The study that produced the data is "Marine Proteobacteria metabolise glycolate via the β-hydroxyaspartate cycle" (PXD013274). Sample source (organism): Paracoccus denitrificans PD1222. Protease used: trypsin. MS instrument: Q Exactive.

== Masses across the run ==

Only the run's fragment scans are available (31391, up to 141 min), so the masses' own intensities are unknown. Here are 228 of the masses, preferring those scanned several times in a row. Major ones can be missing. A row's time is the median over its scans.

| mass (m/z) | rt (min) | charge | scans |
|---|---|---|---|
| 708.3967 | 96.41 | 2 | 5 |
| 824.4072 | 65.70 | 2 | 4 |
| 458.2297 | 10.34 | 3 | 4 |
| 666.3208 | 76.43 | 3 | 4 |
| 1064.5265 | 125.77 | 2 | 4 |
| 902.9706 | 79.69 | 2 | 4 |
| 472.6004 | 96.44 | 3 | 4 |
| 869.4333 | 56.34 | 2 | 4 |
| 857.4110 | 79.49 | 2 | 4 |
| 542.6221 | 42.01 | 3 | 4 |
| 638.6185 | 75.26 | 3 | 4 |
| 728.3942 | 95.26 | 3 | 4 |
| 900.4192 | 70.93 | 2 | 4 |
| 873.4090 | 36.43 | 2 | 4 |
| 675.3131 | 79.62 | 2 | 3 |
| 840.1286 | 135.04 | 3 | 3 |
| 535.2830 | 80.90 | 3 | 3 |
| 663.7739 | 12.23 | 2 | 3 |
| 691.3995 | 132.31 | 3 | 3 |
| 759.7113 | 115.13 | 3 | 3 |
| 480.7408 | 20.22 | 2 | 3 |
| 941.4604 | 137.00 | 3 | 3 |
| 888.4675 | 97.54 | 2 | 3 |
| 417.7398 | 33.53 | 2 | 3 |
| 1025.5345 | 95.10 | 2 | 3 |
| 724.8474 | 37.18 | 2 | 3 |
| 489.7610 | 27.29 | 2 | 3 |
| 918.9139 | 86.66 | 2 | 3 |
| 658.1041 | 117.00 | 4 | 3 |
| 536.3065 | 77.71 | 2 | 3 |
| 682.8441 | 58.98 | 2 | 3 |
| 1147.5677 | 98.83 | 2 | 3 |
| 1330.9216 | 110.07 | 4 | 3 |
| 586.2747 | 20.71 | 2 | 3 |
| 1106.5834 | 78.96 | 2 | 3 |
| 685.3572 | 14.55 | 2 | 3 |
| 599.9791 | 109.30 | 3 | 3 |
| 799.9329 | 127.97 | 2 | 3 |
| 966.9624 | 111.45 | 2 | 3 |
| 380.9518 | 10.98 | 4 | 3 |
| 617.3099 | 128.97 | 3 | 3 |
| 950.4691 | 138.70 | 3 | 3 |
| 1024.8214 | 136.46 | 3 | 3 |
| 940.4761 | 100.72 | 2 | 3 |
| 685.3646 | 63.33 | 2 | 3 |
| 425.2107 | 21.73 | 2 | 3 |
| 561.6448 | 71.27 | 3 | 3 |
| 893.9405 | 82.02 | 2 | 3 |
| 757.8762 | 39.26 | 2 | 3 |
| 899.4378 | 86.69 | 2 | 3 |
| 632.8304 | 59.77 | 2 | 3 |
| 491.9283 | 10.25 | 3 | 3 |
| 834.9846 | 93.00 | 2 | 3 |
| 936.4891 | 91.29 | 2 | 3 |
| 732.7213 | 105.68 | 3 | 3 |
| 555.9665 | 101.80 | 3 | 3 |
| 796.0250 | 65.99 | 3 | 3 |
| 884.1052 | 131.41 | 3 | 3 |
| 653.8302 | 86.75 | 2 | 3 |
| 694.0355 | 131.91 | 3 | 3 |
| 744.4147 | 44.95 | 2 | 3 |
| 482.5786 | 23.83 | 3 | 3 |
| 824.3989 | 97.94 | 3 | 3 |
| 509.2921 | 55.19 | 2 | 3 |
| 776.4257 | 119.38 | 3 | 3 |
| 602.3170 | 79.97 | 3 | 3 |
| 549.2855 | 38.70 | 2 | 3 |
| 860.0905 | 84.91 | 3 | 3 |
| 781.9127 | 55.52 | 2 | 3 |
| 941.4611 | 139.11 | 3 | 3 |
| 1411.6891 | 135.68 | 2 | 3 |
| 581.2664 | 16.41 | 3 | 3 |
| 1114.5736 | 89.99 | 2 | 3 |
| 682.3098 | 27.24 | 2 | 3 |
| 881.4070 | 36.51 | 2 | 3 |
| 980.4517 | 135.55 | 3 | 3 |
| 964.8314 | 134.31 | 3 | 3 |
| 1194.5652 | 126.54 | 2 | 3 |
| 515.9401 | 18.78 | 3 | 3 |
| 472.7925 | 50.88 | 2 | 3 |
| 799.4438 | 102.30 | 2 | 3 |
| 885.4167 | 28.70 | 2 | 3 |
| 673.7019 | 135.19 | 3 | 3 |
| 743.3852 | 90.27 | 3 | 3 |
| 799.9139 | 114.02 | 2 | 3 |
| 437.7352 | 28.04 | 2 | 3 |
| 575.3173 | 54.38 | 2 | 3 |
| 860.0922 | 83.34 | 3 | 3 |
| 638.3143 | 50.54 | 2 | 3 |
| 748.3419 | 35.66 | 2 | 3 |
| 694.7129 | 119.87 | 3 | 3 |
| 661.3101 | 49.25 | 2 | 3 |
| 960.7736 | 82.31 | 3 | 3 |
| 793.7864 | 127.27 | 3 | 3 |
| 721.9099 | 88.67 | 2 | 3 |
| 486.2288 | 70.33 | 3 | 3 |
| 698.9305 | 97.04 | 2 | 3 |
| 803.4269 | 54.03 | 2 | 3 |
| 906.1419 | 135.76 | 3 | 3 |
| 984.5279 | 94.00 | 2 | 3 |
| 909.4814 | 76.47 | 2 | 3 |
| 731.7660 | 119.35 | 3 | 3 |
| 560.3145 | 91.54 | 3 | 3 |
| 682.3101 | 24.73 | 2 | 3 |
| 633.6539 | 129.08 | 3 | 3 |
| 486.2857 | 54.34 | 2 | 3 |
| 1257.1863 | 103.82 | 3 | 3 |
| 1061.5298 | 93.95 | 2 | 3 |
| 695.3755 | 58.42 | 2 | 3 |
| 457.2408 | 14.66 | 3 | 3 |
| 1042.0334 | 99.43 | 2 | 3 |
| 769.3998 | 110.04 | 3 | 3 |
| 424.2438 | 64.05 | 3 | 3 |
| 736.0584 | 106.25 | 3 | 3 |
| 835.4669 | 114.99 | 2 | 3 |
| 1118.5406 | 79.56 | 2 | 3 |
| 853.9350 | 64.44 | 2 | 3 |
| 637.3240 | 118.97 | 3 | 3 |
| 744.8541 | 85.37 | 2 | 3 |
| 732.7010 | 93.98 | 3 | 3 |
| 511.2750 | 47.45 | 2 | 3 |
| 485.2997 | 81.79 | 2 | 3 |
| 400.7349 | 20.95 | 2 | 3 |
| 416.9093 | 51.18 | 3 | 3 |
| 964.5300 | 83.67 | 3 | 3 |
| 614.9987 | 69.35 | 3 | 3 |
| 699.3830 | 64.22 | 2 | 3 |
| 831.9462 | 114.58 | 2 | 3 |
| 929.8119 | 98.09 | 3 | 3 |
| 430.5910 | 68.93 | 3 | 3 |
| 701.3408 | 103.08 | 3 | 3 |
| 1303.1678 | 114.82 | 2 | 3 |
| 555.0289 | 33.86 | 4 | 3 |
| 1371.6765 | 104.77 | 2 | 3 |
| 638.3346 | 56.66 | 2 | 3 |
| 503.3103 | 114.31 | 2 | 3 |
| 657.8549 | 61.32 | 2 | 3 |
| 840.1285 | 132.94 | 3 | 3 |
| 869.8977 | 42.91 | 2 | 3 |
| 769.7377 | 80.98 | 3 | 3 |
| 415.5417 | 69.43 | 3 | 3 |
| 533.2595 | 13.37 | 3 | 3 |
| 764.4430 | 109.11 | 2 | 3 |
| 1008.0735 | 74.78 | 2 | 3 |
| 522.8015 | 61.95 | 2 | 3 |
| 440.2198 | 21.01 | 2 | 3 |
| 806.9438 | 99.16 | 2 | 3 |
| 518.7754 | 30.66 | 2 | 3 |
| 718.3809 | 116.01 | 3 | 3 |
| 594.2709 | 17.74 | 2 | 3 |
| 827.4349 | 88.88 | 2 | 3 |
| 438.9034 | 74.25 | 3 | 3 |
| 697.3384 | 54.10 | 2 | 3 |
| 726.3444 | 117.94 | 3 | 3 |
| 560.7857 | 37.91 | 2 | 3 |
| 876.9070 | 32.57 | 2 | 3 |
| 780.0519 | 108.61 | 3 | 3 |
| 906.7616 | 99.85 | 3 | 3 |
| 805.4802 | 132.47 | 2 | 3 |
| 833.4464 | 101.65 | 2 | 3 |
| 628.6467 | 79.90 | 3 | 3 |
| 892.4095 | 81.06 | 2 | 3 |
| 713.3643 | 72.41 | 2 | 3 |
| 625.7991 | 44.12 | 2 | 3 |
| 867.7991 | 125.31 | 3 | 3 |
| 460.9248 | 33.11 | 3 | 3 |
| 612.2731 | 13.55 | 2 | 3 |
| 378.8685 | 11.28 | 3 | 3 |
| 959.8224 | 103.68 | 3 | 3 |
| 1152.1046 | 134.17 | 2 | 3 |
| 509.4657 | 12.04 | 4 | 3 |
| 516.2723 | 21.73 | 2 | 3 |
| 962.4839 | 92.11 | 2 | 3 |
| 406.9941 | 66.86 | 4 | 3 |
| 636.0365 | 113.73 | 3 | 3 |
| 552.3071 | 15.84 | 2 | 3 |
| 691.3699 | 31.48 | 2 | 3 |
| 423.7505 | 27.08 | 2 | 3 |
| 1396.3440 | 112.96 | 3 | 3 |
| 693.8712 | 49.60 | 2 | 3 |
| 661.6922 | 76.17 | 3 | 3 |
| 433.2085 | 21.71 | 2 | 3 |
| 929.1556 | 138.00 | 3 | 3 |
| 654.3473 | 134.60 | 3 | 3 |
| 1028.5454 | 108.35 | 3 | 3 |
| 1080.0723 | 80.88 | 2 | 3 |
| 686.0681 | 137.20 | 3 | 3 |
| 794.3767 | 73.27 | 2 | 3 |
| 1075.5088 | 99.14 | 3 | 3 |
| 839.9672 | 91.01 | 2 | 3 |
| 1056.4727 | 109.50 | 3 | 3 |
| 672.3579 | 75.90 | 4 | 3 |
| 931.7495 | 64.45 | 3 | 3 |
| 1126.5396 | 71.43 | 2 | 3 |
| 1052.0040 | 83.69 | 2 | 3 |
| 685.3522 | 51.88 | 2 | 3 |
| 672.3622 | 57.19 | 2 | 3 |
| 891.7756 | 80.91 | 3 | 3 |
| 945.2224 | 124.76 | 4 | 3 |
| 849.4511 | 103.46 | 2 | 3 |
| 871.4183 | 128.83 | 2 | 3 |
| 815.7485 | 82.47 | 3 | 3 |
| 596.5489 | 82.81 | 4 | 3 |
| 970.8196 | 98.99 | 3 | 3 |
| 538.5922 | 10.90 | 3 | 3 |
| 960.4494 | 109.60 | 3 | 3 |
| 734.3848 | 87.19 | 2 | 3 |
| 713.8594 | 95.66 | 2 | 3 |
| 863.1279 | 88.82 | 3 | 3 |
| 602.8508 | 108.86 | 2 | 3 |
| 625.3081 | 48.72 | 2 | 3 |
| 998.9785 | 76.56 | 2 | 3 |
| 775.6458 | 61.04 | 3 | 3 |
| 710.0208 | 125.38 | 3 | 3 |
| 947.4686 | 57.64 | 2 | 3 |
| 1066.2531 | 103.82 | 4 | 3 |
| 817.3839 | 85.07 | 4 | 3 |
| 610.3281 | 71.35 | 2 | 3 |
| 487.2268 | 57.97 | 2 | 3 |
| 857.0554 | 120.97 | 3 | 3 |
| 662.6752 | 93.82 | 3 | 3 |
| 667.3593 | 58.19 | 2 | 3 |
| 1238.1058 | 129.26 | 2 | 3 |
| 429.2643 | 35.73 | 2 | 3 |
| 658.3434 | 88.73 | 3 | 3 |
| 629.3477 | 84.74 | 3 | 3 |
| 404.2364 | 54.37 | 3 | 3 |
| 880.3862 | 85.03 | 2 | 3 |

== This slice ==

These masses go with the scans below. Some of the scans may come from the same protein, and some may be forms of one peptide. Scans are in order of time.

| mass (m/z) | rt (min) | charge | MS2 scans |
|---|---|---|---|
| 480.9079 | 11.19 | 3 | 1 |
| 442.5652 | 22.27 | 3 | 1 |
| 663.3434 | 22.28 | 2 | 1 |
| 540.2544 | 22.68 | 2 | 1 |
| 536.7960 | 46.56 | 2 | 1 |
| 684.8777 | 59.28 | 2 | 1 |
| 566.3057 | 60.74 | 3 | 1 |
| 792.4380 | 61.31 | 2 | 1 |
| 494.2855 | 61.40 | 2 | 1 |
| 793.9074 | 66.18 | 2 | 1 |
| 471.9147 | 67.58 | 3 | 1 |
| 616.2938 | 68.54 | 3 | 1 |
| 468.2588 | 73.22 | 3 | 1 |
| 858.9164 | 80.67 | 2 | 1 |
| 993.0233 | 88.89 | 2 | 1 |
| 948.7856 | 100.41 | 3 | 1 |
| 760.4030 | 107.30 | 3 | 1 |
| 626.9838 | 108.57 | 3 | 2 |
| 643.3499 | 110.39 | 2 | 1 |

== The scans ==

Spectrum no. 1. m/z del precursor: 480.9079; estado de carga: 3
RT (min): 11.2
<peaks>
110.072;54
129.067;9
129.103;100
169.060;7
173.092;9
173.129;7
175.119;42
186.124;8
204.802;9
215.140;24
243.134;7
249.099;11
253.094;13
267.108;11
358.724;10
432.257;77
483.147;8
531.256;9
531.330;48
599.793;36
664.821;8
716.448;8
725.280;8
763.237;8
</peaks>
Candidates, best first:
- IEHDDDGKVTGVR, 99%
Source protein: Glucose-methanol-choline oxidoreductase (Pden_4710, A1BB77)
Identified fragments:
- y1, 175.12
- y4, 432.26
- y5, 531.33
- y7, 716.45
- y7++, 358.72
- y10++, 531.26
- y11++, 599.79
- b2, 243.13
- b6, 725.28
- a2, 215.14
- GK internal, 186.12
- EH-H2O internal, 249.10
- HD internal, 253.09
- EH internal, 267.11
- HDDD internal, 483.15
- imm H, 110.07

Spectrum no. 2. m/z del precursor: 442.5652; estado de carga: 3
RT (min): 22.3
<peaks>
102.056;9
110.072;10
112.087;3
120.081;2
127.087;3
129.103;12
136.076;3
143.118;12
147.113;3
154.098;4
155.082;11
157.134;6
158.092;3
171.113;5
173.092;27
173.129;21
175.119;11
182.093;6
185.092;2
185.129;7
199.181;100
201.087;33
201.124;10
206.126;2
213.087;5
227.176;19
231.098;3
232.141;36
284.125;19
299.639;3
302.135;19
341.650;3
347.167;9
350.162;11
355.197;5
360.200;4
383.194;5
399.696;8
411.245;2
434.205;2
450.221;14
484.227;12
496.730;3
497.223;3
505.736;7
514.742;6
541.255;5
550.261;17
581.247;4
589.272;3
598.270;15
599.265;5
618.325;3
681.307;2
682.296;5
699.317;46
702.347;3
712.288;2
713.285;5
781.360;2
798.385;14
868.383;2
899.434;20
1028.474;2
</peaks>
Candidates, best first:
- LIAETVTNHDGR, 99%
Source protein: 5-hydroxyisourate hydrolase (Pden_3915, A1B8Y7)
Identified fragments:
- y1, 175.12
- y2, 232.14
- y3, 347.17
- y4, 484.23
- y5, 598.27
- y5++, 299.64
- y6, 699.32
- y6++, 350.16
- y7, 798.39
- y7++, 399.70
- y8, 899.43
- y8++, 450.22
- y9, 1028.47
- y9++, 514.74
- y10++, 550.26
- b2, 227.18
- y1-NH3, 158.09
- y5-NH3, 581.25
- y6-H2O, 681.31
- y6-NH3, 682.30
- y6-NH3++, 341.65
- y7-NH3, 781.36
- y9-H2O++, 505.74
- y10-H2O++, 541.26
- a2, 199.18
- IA-CO internal, 157.13
- AE-CO internal, 173.09
- TV-CO internal, 173.13
- IA internal, 185.13
- AE internal, 201.09
- TV internal, 201.12
- ET-H2O internal, 213.09
- ET internal, 231.10
- AET-H2O internal, 284.13
- AET internal, 302.14
- imm E, 102.06
- imm H, 110.07
- imm R-NH3, 112.09

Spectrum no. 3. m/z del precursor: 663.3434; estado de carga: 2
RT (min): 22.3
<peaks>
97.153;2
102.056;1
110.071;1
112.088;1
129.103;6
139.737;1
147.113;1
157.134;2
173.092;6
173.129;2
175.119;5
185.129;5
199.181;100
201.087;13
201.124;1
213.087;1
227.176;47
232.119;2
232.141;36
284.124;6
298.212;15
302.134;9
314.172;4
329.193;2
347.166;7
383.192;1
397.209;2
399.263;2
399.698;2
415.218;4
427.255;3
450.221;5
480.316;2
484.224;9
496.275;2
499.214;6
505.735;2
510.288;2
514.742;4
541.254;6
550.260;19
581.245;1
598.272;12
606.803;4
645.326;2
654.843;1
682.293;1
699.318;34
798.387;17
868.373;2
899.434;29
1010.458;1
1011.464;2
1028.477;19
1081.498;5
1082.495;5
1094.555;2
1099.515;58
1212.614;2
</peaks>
The same neutral mass as scan 2, in a different charge state and at about the same time. Shared peaks include that scan's y6, y7, y7++, y8, y8++, y9, y9++ and y10++.
Candidates, best first:
- LIAETVTNHDGR, 99%
Source protein: 5-hydroxyisourate hydrolase (Pden_3915, A1B8Y7)
Identified fragments:
- y1, 175.12
- y2, 232.14
- y3, 347.17
- y4, 484.22
- y5, 598.27
- y6, 699.32
- y7, 798.39
- y7++, 399.70
- y8, 899.43
- y8++, 450.22
- y9, 1028.48
- y9++, 514.74
- y10, 1099.52
- y10++, 550.26
- y11++, 606.80
- b2, 227.18
- b3, 298.21
- b4, 427.26
- b10, 1094.56
- y5-NH3, 581.25
- y6-NH3, 682.29
- y9-H2O, 1010.46
- y9-H2O++, 505.74
- y10-H2O, 1081.50
- y10-NH3, 1082.50
- y10-H2O++, 541.25
- b5-H2O, 510.29
- a2, 199.18
- a4, 399.26
- IA-CO internal, 157.13
- AE-CO internal, 173.09
- TV-CO internal, 173.13
- IA internal, 185.13
- AE internal, 201.09
- TV internal, 201.12
- AET-H2O internal, 284.12
- AET internal, 302.13
- IAE internal, 314.17
- IAET internal, 415.22
- imm E, 102.06
- imm H, 110.07
- imm R-NH3, 112.09
- y9-H2O isotope, 1011.46

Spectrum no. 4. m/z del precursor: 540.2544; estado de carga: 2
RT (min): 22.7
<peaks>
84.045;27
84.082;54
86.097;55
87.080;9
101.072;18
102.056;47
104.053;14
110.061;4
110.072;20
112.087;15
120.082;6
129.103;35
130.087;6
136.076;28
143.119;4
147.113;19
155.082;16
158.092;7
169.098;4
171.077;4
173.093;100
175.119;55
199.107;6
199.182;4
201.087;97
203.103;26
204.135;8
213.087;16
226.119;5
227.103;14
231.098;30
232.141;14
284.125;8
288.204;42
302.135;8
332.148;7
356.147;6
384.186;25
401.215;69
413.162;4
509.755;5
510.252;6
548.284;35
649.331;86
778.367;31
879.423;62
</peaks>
Candidates, best first:
- AETETFPER, 99%
Source protein: Transcriptional regulator, GntR family (Pden_4868, A1BBN4)
Identified fragments:
- y1, 175.12
- y3, 401.22
- y4, 548.28
- y5, 649.33
- y6, 778.37
- y7, 879.42
- b2, 201.09
- b3, 302.14
- y1-NH3, 158.09
- y3-NH3, 384.19
- b3-H2O, 284.13
- b4-H2O, 413.16
- a2, 173.09
- PE-CO internal, 199.11
- ET-CO internal, 203.10
- ET-H2O internal, 213.09
- PE internal, 227.10
- ET internal, 231.10
- TET internal, 332.15
- imm E-H2O, 84.05
- imm E, 102.06
- imm R-NH3, 112.09
- imm F, 120.08

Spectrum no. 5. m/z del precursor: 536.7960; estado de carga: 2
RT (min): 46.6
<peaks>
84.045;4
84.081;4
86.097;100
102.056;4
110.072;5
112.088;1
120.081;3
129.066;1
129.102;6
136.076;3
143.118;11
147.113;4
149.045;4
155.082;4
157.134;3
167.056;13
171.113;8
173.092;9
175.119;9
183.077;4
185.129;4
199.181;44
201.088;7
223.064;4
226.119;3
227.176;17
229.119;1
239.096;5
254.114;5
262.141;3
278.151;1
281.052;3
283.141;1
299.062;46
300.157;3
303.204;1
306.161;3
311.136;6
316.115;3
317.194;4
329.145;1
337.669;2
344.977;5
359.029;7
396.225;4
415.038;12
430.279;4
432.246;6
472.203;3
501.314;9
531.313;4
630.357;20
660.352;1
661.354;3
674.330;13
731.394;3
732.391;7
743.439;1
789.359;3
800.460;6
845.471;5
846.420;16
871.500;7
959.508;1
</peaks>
Candidates, best first:
- LIDAEVGIDK, 98%
Source protein: Transcriptional regulator, AsnC family (Pden_4957, A1BBX3)
Identified fragments:
- y1, 147.11
- y2, 262.14
- y4, 432.25
- y5, 531.31
- y6, 660.35
- y7, 731.39
- y8, 846.42
- y9, 959.51
- b2, 227.18
- y1-H2O, 129.10
- a2, 199.18
- IDA internal, 300.16
- DAE internal, 316.12
- imm E-H2O, 84.05
- imm K-NH3, 84.08
- imm L/I, 86.10
- imm E, 102.06
Further peaks fit a co-eluting peptide: EAAGIEALAAR (2+), giving y1 175.12, b2 201.09, y3 317.19, b4 329.15, y4 430.28, y5 501.31, y6 630.36, y7 743.44, y8 800.46, y9 871.50

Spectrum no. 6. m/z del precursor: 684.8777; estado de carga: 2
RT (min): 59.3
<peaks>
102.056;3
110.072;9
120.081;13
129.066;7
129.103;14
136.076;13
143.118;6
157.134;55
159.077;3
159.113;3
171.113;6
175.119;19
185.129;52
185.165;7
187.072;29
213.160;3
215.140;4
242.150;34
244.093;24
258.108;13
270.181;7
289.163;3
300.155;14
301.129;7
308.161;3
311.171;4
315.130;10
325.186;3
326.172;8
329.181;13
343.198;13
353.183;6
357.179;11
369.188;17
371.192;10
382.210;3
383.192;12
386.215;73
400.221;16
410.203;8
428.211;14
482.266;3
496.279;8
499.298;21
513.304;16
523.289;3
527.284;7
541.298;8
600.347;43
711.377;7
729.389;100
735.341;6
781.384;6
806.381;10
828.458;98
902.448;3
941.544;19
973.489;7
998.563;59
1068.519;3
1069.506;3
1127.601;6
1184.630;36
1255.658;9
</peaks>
Candidates, best first:
- LAGEGLVETLPNR, 99%
Source protein: Transcriptional regulator, GntR family (Pden_4868, A1BBN4)
Identified fragments:
- y1, 175.12
- y2, 289.16
- y3, 386.22
- y4, 499.30
- y5, 600.35
- y6, 729.39
- y7, 828.46
- y8, 941.54
- y9, 998.56
- y10, 1127.60
- y11, 1184.63
- y12, 1255.66
- b2, 185.13
- b3, 242.15
- b4, 371.19
- b5, 428.21
- b6, 541.30
- y3-NH3, 369.19
- y6-H2O, 711.38
- b4-H2O, 353.18
- b5-H2O, 410.20
- b6-H2O, 523.29
- a2, 157.13
- a4, 343.20
- a5, 400.22
- a6, 513.30
- AG internal, 129.07
- GL-CO internal, 143.12
- GE-CO internal, 159.08
- GL internal, 171.11
- LV-CO internal, 185.17
- GE internal, 187.07
- LV internal, 213.16
- TL internal, 215.14
- GEG internal, 244.09
- AGE internal, 258.11
- GLV internal, 270.18
- EGL internal, 300.16
- AGEG internal, 315.13
- LPN internal, 325.19
- GEGL internal, 357.18
- imm E, 102.06

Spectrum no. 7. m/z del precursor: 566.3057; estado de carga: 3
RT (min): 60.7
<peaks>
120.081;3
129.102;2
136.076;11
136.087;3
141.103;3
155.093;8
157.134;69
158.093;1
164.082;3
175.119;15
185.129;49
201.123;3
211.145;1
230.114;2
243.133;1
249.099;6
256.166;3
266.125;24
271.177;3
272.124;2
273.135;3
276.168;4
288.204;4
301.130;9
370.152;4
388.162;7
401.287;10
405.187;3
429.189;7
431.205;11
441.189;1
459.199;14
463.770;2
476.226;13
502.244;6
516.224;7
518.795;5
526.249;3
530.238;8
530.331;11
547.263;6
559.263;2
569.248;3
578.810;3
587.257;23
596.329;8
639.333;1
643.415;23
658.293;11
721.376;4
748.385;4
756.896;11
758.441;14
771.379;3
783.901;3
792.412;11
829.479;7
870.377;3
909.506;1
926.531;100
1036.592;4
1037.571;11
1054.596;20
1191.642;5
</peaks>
Candidates, best first:
- LAASYHQPADLEIIR, 99%
Source protein: Transcriptional regulator, GntR family (Pden_4868, A1BBN4)
Identified fragments:
- y1, 175.12
- y2, 288.20
- y3, 401.29
- y4, 530.33
- y5, 643.42
- y6, 758.44
- y7, 829.48
- y8, 926.53
- y8++, 463.77
- y9, 1054.60
- y10, 1191.64
- y10++, 596.33
- y12++, 721.38
- y13++, 756.90
- y14++, 792.41
- b2, 185.13
- b3, 256.17
- b7, 771.38
- y1-NH3, 158.09
- y2-NH3, 271.18
- y8-NH3, 909.51
- y9-NH3, 1037.57
- y9-H2O++, 518.80
- y13-NH3++, 748.39
- y14-NH3++, 783.90
- a2, 157.13
- AAS internal, 230.11
- LE internal, 243.13
- HQ internal, 266.13
- YH-CO internal, 273.14
- YH internal, 301.13
- SYH-H2O internal, 370.15
- SYH internal, 388.16
- YHQ internal, 429.19
- ASYH internal, 459.20
- SYHQ internal, 516.22
- PADLE internal, 526.25
- PADLEI internal, 639.33
- imm Y, 136.08

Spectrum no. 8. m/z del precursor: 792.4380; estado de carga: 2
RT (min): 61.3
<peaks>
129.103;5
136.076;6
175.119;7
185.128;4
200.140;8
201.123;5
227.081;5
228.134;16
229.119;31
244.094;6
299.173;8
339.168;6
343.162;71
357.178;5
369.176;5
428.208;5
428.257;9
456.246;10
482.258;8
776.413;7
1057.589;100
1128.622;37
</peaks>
Candidates, best first:
- VENIAPAITENTIAK, 90%
Source protein: Uncharacterized protein (Pden_0384, A1AZ04)
Identified fragments:
- y7, 776.41
- y10, 1057.59
- y11, 1128.62
- b2, 229.12
- b3, 343.16
- b4, 456.25
- y1-H2O, 129.10
- y2-H2O, 200.14
- a2, 201.12
- IA internal, 185.13
- NI internal, 228.13
- EN internal, 244.09
- NIA internal, 299.17
- ENI-H2O internal, 339.17
- ENI internal, 357.18

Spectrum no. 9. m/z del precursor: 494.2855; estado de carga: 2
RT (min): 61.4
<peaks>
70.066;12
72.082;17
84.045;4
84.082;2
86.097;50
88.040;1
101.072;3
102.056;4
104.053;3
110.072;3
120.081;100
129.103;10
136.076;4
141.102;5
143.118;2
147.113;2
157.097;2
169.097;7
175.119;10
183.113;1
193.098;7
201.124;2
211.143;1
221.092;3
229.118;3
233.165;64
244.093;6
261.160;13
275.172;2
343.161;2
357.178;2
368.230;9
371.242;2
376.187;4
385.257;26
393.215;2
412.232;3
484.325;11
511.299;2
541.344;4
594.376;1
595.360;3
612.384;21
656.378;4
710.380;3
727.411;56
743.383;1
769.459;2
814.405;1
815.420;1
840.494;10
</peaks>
Candidates, best first:
- FLDQVPLR, 99%
Source protein: 5-hydroxyisourate hydrolase (Pden_3915, A1B8Y7)
Identified fragments:
- y1, 175.12
- y3, 385.26
- y4, 484.33
- y5, 612.38
- y6, 727.41
- y7, 840.49
- b2, 261.16
- b3, 376.19
- y3-NH3, 368.23
- y5-NH3, 595.36
- y6-NH3, 710.38
- a2, 233.17
- LD-CO internal, 201.12
- PL internal, 211.14
- LD internal, 229.12
- DQ internal, 244.09
- DQV internal, 343.16
- LDQ internal, 357.18
- imm P, 70.07
- imm V, 72.08
- imm Q-NH3, 84.05
- imm L/I, 86.10
- imm D, 88.04
- imm Q, 101.07
- imm F, 120.08
Further peaks fit a co-eluting peptide: GYLDGIPVR (2+), giving b2 221.09, y3 371.24, y5 541.34, y6 656.38, y7 769.46

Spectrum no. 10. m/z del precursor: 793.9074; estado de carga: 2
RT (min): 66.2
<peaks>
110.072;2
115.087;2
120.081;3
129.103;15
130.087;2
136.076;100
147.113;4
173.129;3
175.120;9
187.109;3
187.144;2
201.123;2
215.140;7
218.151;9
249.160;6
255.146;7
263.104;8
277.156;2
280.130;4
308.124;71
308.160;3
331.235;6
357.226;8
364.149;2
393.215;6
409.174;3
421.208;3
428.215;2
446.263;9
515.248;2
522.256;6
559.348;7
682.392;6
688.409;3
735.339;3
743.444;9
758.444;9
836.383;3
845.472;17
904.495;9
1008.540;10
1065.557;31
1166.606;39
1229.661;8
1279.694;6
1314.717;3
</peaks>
Candidates, best first:
- SGYITGYSAQIDIAK, 99%
Source protein: Transcriptional regulator, AsnC family (Pden_4957, A1BBX3)
Identified fragments:
- y1, 147.11
- y2, 218.15
- y3, 331.24
- y4, 446.26
- y5, 559.35
- y7, 758.44
- y8, 845.47
- y9, 1008.54
- y10, 1065.56
- y11, 1166.61
- y12, 1279.69
- b3, 308.12
- b4, 421.21
- b5, 522.26
- y1-H2O, 129.10
- y1-NH3, 130.09
- y2-NH3, 201.12
- a3, 280.13
- a4, 393.22
- IT-CO internal, 187.14
- IT internal, 215.14
- YI-CO internal, 249.16
- YI internal, 277.16
- TGYS internal, 409.17
- AQID internal, 428.22
- imm Y, 136.08

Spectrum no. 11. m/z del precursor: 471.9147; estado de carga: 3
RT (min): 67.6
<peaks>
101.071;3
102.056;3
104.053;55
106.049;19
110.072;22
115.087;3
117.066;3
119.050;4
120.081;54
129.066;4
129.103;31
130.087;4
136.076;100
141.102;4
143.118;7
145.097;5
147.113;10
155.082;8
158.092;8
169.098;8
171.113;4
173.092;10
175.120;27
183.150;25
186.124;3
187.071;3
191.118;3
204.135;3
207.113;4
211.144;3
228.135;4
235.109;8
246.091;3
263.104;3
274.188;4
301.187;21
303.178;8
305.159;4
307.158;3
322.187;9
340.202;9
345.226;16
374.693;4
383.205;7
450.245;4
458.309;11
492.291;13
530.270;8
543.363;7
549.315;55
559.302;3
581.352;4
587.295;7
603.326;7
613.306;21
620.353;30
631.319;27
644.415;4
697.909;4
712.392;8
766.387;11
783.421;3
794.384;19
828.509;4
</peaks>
Candidates, best first:
- RPEFTYAGGLFR, 99%
Source protein: FixH family protein (Pden_1843, A1B346)
Identified fragments:
- y1, 175.12
- y2, 322.19
- y4, 492.29
- y5, 549.32
- y6, 620.35
- y7, 783.42
- b3, 383.21
- b4, 530.27
- b5, 631.32
- b6, 794.38
- y1-NH3, 158.09
- y2-NH3, 305.16
- y6-NH3, 603.33
- y7-NH3, 766.39
- b5-H2O, 613.31
- b5-H2O++, 307.16
- AG-CO internal, 101.07
- AG internal, 129.07
- GL-CO internal, 143.12
- GL internal, 171.11
- YA-CO internal, 207.11
- GGL internal, 228.14
- YA internal, 235.11
- imm E, 102.06
- imm F, 120.08
- imm Y, 136.08

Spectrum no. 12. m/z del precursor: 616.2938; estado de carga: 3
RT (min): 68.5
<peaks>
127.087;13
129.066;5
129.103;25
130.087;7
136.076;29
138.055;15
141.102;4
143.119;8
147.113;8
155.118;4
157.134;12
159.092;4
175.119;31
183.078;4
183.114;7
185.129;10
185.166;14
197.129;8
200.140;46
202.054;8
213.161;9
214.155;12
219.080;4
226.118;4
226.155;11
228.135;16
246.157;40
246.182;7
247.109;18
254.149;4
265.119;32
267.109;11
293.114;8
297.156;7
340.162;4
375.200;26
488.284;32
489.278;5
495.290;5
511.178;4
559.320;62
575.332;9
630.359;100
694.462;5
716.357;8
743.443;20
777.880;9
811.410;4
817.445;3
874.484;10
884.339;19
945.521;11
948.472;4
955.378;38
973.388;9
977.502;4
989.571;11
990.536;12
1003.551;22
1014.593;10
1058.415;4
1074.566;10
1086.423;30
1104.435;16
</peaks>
Candidates, best first:
- EYVDEHEAMIAAIEAR, 99%
Source protein: Transcriptional regulator, GntR family (Pden_4868, A1BBN4)
Identified fragments:
- y1, 175.12
- y2, 246.16
- y3, 375.20
- y4, 488.28
- y5, 559.32
- y6, 630.36
- y7, 743.44
- y8, 874.48
- y9, 945.52
- y10, 1074.57
- y14++, 777.88
- b2, 293.11
- b8, 973.39
- b9, 1104.44
- b7-H2O, 884.34
- b8-H2O, 955.38
- b9-H2O, 1086.42
- a2, 265.12
- IA-CO internal, 157.13
- IA internal, 185.13
- EH internal, 267.11
- DEHE internal, 511.18
- imm Y, 136.08

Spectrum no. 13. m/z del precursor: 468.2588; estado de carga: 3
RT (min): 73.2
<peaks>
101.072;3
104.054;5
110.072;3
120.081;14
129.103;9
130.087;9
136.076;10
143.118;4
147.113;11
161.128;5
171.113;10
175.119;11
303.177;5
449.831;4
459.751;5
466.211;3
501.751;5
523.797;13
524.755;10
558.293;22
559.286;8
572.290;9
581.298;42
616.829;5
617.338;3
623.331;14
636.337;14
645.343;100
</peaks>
Candidates, best first: not identified

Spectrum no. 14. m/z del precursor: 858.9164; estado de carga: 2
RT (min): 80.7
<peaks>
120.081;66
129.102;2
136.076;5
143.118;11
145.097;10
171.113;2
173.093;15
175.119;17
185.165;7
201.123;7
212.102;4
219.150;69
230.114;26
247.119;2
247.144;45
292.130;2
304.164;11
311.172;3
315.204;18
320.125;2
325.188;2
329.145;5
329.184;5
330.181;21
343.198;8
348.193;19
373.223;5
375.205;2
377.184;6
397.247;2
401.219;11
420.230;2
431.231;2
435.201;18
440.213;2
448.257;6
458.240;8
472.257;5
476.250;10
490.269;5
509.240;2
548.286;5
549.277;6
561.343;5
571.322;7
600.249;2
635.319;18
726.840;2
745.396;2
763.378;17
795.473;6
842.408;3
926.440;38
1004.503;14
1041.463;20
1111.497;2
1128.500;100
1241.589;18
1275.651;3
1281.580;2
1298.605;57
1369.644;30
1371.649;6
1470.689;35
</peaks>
Candidates, best first:
- FVTAGISDYQSIMER, 99%
Source protein: Transcriptional regulator, AsnC family (Pden_4957, A1BBX3)
Identified fragments:
- y1, 175.12
- y2, 304.16
- y3, 435.20
- y4, 548.29
- y5, 635.32
- y6, 763.38
- y7, 926.44
- y8, 1041.46
- y9, 1128.50
- y10, 1241.59
- y11, 1298.61
- y12, 1369.64
- y13, 1470.69
- b2, 247.14
- b3, 348.19
- b5, 476.25
- y11-NH3, 1281.58
- y13-H2O++, 726.84
- b3-H2O, 330.18
- b4-H2O, 401.22
- b5-H2O, 458.24
- b6-H2O, 571.32
- a2, 219.15
- a5, 448.26
- GI-CO internal, 143.12
- TA-CO internal, 145.10
- GI internal, 171.11
- TA internal, 173.09
- VT internal, 201.12
- TAG-H2O internal, 212.10
- TAG internal, 230.11
- YQ internal, 292.13
- QSI-H2O internal, 311.17
- QSI internal, 329.18
- TAGI internal, 343.20
- imm F, 120.08
- imm Y, 136.08

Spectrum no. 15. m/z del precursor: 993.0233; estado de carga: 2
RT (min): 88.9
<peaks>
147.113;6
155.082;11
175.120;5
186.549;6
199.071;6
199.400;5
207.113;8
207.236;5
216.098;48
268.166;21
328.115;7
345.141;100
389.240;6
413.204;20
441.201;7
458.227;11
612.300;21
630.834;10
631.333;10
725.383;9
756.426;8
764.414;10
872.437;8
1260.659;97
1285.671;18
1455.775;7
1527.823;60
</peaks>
Candidates, best first:
- TNELPGLPGNNNYLVLEK, 90%
Source protein: Glucose-methanol-choline oxidoreductase (Pden_4710, A1BB77)
Identified fragments:
- y1, 147.11
- y3, 389.24
- y11, 1260.66
- y11++, 630.83
- y14, 1527.82
- y14++, 764.41
- b2, 216.10
- b3, 345.14
- b4, 458.23
- b6, 612.30
- b7, 725.38
- b2-NH3, 199.07
- b3-NH3, 328.12
- b4-NH3, 441.20
- PG internal, 155.08
- LPG internal, 268.17
- y11++ isotope, 631.33

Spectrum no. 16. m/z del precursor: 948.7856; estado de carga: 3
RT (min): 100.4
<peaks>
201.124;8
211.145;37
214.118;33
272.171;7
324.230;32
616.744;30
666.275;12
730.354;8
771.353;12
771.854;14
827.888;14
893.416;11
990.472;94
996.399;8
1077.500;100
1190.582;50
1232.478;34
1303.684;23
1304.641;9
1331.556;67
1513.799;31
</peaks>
Candidates, best first:
- FGMSEQDHYHVPLLISPYGFSTYR, 90%
Source protein: 5-hydroxyisourate hydrolase (Pden_3915, A1B8Y7)
Identified fragments:
- y6, 730.35
- y7, 893.42
- y8, 990.47
- y9, 1077.50
- y10, 1190.58
- y11, 1303.68
- y13, 1513.80
- b10, 1232.48
- b10++, 616.74
- b11, 1331.56
- b11++, 666.28
- b13++, 771.35
- b14++, 827.89
- IS internal, 201.12
- PL internal, 211.15
- PLL internal, 324.23
- b13++ isotope, 771.85

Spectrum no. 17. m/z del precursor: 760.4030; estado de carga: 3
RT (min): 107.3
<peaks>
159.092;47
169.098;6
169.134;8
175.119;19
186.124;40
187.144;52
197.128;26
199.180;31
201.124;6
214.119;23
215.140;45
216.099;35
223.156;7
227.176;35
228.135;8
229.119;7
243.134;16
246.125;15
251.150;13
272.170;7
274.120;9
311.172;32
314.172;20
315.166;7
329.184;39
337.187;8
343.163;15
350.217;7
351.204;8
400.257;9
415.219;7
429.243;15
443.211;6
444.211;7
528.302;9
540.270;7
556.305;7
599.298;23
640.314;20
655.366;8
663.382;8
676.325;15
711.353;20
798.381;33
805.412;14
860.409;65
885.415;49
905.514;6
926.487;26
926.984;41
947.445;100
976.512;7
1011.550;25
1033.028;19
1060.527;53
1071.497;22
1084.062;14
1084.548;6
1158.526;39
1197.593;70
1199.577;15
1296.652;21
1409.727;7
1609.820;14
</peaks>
Candidates, best first:
- ITNVELAELVHLSPSPC(+57.02)LMR, 99%
Source protein: Transcriptional regulator, AsnC family (Pden_4957, A1BBX3)
Identified fragments:
- y1, 175.12
- y5, 676.33
- y7, 860.41
- y8, 947.45
- y9, 1060.53
- y10, 1197.59
- y10++, 599.30
- y11, 1296.65
- y12, 1409.73
- y14, 1609.82
- y14++, 805.41
- y16++, 926.49
- y18++, 1033.03
- b2, 215.14
- b3, 329.18
- y11-NH3++, 640.31
- b2-H2O, 197.13
- b3-H2O, 311.17
- b5-NH3, 540.27
- a2, 187.14
- NV-CO internal, 186.12
- LS internal, 201.12
- NV internal, 214.12
- TN internal, 216.10
- HL-CO internal, 223.16
- VE internal, 229.12
- EL internal, 243.13
- HL internal, 251.15
- C(+57.02)L internal, 274.12
- ELA internal, 314.17
- TNV internal, 315.17
- NVE internal, 343.16
- LVH internal, 350.22
- ELAE internal, 443.21
- TNVE internal, 444.21
- y16++ isotope, 926.98
Further peaks fit a co-eluting peptide: ILISDVQGNAISWSSAGTMGFK (3+), giving b2 227.18, y3 351.20, y7 711.35, y8 798.38, y9 885.42, b10 1011.55, y10 1071.50, y11 1158.53

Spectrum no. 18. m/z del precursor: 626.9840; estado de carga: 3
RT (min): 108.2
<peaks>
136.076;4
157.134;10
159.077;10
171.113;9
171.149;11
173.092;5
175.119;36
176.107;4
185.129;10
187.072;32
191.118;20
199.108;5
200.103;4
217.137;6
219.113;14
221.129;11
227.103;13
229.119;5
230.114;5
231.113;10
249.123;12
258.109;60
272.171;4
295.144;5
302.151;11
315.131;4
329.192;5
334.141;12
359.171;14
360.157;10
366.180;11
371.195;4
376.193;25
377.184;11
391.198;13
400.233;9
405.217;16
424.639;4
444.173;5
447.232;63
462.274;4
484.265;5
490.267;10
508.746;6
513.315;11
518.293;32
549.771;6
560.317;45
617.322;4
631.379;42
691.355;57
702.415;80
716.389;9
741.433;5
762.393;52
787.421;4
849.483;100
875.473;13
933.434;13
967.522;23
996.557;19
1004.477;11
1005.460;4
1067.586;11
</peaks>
Candidates, best first:
- FTAAVEAQDALAMIASNR, 99%
Source protein: Transcriptional regulator, GntR family (Pden_4868, A1BBN4)
Identified fragments:
- y1, 175.12
- y3, 376.19
- y4, 447.23
- y5, 560.32
- y6, 691.36
- y7, 762.39
- y8, 875.47
- b2, 249.12
- b4, 391.20
- b5, 490.27
- b9, 933.43
- b10, 1004.48
- y3-NH3, 359.17
- b2-H2O, 231.11
- b3-H2O, 302.15
- a2, 221.13
- a5, 462.27
- AQD internal, 315.13
- AAVE internal, 371.20
- EAQD internal, 444.17
Further peaks fit a co-eluting peptide: ADAFFALLTER (2+), giving b2 187.07, b3 258.11, y4 518.29, y5 631.38, y6 702.42, y7 849.48, y8 996.56, y9 1067.59

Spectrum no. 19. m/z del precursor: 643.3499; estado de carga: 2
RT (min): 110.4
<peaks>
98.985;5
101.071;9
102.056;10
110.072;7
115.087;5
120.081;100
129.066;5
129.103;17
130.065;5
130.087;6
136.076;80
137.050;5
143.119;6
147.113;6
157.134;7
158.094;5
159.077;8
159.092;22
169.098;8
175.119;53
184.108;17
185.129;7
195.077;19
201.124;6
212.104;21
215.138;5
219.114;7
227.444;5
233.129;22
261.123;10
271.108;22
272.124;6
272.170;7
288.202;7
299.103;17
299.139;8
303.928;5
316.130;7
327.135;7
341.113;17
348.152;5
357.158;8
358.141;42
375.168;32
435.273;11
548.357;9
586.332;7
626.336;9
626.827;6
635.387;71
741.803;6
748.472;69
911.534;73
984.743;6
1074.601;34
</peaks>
Candidates, best first:
- NPYYLSLFLR, 99%
Source protein: Transcriptional regulator, GntR family (Pden_4868, A1BBN4)
Identified fragments:
- y1, 175.12
- y2, 288.20
- y3, 435.27
- y4, 548.36
- y5, 635.39
- y6, 748.47
- y7, 911.53
- y8, 1074.60
- y9++, 586.33
- b2, 212.10
- b3, 375.17
- y1-NH3, 158.09
- b2-NH3, 195.08
- b3-H2O, 357.16
- b3-NH3, 358.14
- a2, 184.11
- LS internal, 201.12
- PY-CO internal, 233.13
- PY internal, 261.12
- YY-CO internal, 299.14
- YY internal, 327.14
- imm F, 120.08
- imm Y, 136.08

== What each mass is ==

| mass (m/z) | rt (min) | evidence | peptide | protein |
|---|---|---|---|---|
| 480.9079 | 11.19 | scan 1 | IEHDDDGKVTGVR | Glucose-methanol-choline oxidoreductase (A1BB77) |
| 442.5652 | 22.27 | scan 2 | LIAETVTNHDGR | 5-hydroxyisourate hydrolase (A1B8Y7) |
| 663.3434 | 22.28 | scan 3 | LIAETVTNHDGR | 5-hydroxyisourate hydrolase (A1B8Y7) |
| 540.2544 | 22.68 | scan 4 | AETETFPER | Transcriptional regulator, GntR family (A1BBN4) |
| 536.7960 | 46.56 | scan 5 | LIDAEVGIDK | Transcriptional regulator, AsnC family (A1BBX3) |
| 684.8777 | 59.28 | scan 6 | LAGEGLVETLPNR | Transcriptional regulator, GntR family (A1BBN4) |
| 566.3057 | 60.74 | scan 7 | LAASYHQPADLEIIR | Transcriptional regulator, GntR family (A1BBN4) |
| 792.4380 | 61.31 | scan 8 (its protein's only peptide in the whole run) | VENIAPAITENTIAK | Uncharacterized protein (A1AZ04) (rests on one peptide) |
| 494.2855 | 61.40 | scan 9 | FLDQVPLR | 5-hydroxyisourate hydrolase (A1B8Y7) |
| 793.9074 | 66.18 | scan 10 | SGYITGYSAQIDIAK | Transcriptional regulator, AsnC family (A1BBX3) |
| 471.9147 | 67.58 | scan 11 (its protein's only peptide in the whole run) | RPEFTYAGGLFR | FixH family protein (A1B346) (rests on one peptide) |
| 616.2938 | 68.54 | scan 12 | EYVDEHEAMIAAIEAR | Transcriptional regulator, GntR family (A1BBN4) |
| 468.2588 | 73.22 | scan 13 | no label | - |
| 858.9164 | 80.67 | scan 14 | FVTAGISDYQSIMER | Transcriptional regulator, AsnC family (A1BBX3) |
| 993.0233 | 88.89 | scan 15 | TNELPGLPGNNNYLVLEK | Glucose-methanol-choline oxidoreductase (A1BB77) |
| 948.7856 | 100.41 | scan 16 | FGMSEQDHYHVPLLISPYGFSTYR | 5-hydroxyisourate hydrolase (A1B8Y7) |
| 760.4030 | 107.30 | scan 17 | ITNVELAELVHLSPSPC(+57.02)LMR | Transcriptional regulator, AsnC family (A1BBX3) |
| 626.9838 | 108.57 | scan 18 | FTAAVEAQDALAMIASNR | Transcriptional regulator, GntR family (A1BBN4) |
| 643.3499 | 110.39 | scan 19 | NPYYLSLFLR | Transcriptional regulator, GntR family (A1BBN4) |

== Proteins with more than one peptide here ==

- Scans 1 and 15: 2 peptides of Glucose-methanol-choline oxidoreductase (Pden_4710, A1BB77). These scans cover residues 152-169 and 240-252 of its 526 residues.
- Scans 2, 3, 9 and 16: 3 peptides of 5-hydroxyisourate hydrolase (Pden_3915, A1B8Y7). These scans cover residues 34-45 and 83-114 of its 116 residues.
- Scans 4, 6, 7, 12, 18 and 19: 6 peptides of Transcriptional regulator, GntR family (Pden_4868, A1BBN4). These scans cover residues 2-10, 61-73, 102-116, 122-139, 151-160 and 183-198 of its 232 residues.
- Scans 5, 10, 14 and 17: 4 peptides of Transcriptional regulator, AsnC family (Pden_4957, A1BBX3). These scans cover residues 20-39, 46-60 and 110-134 of its 158 residues.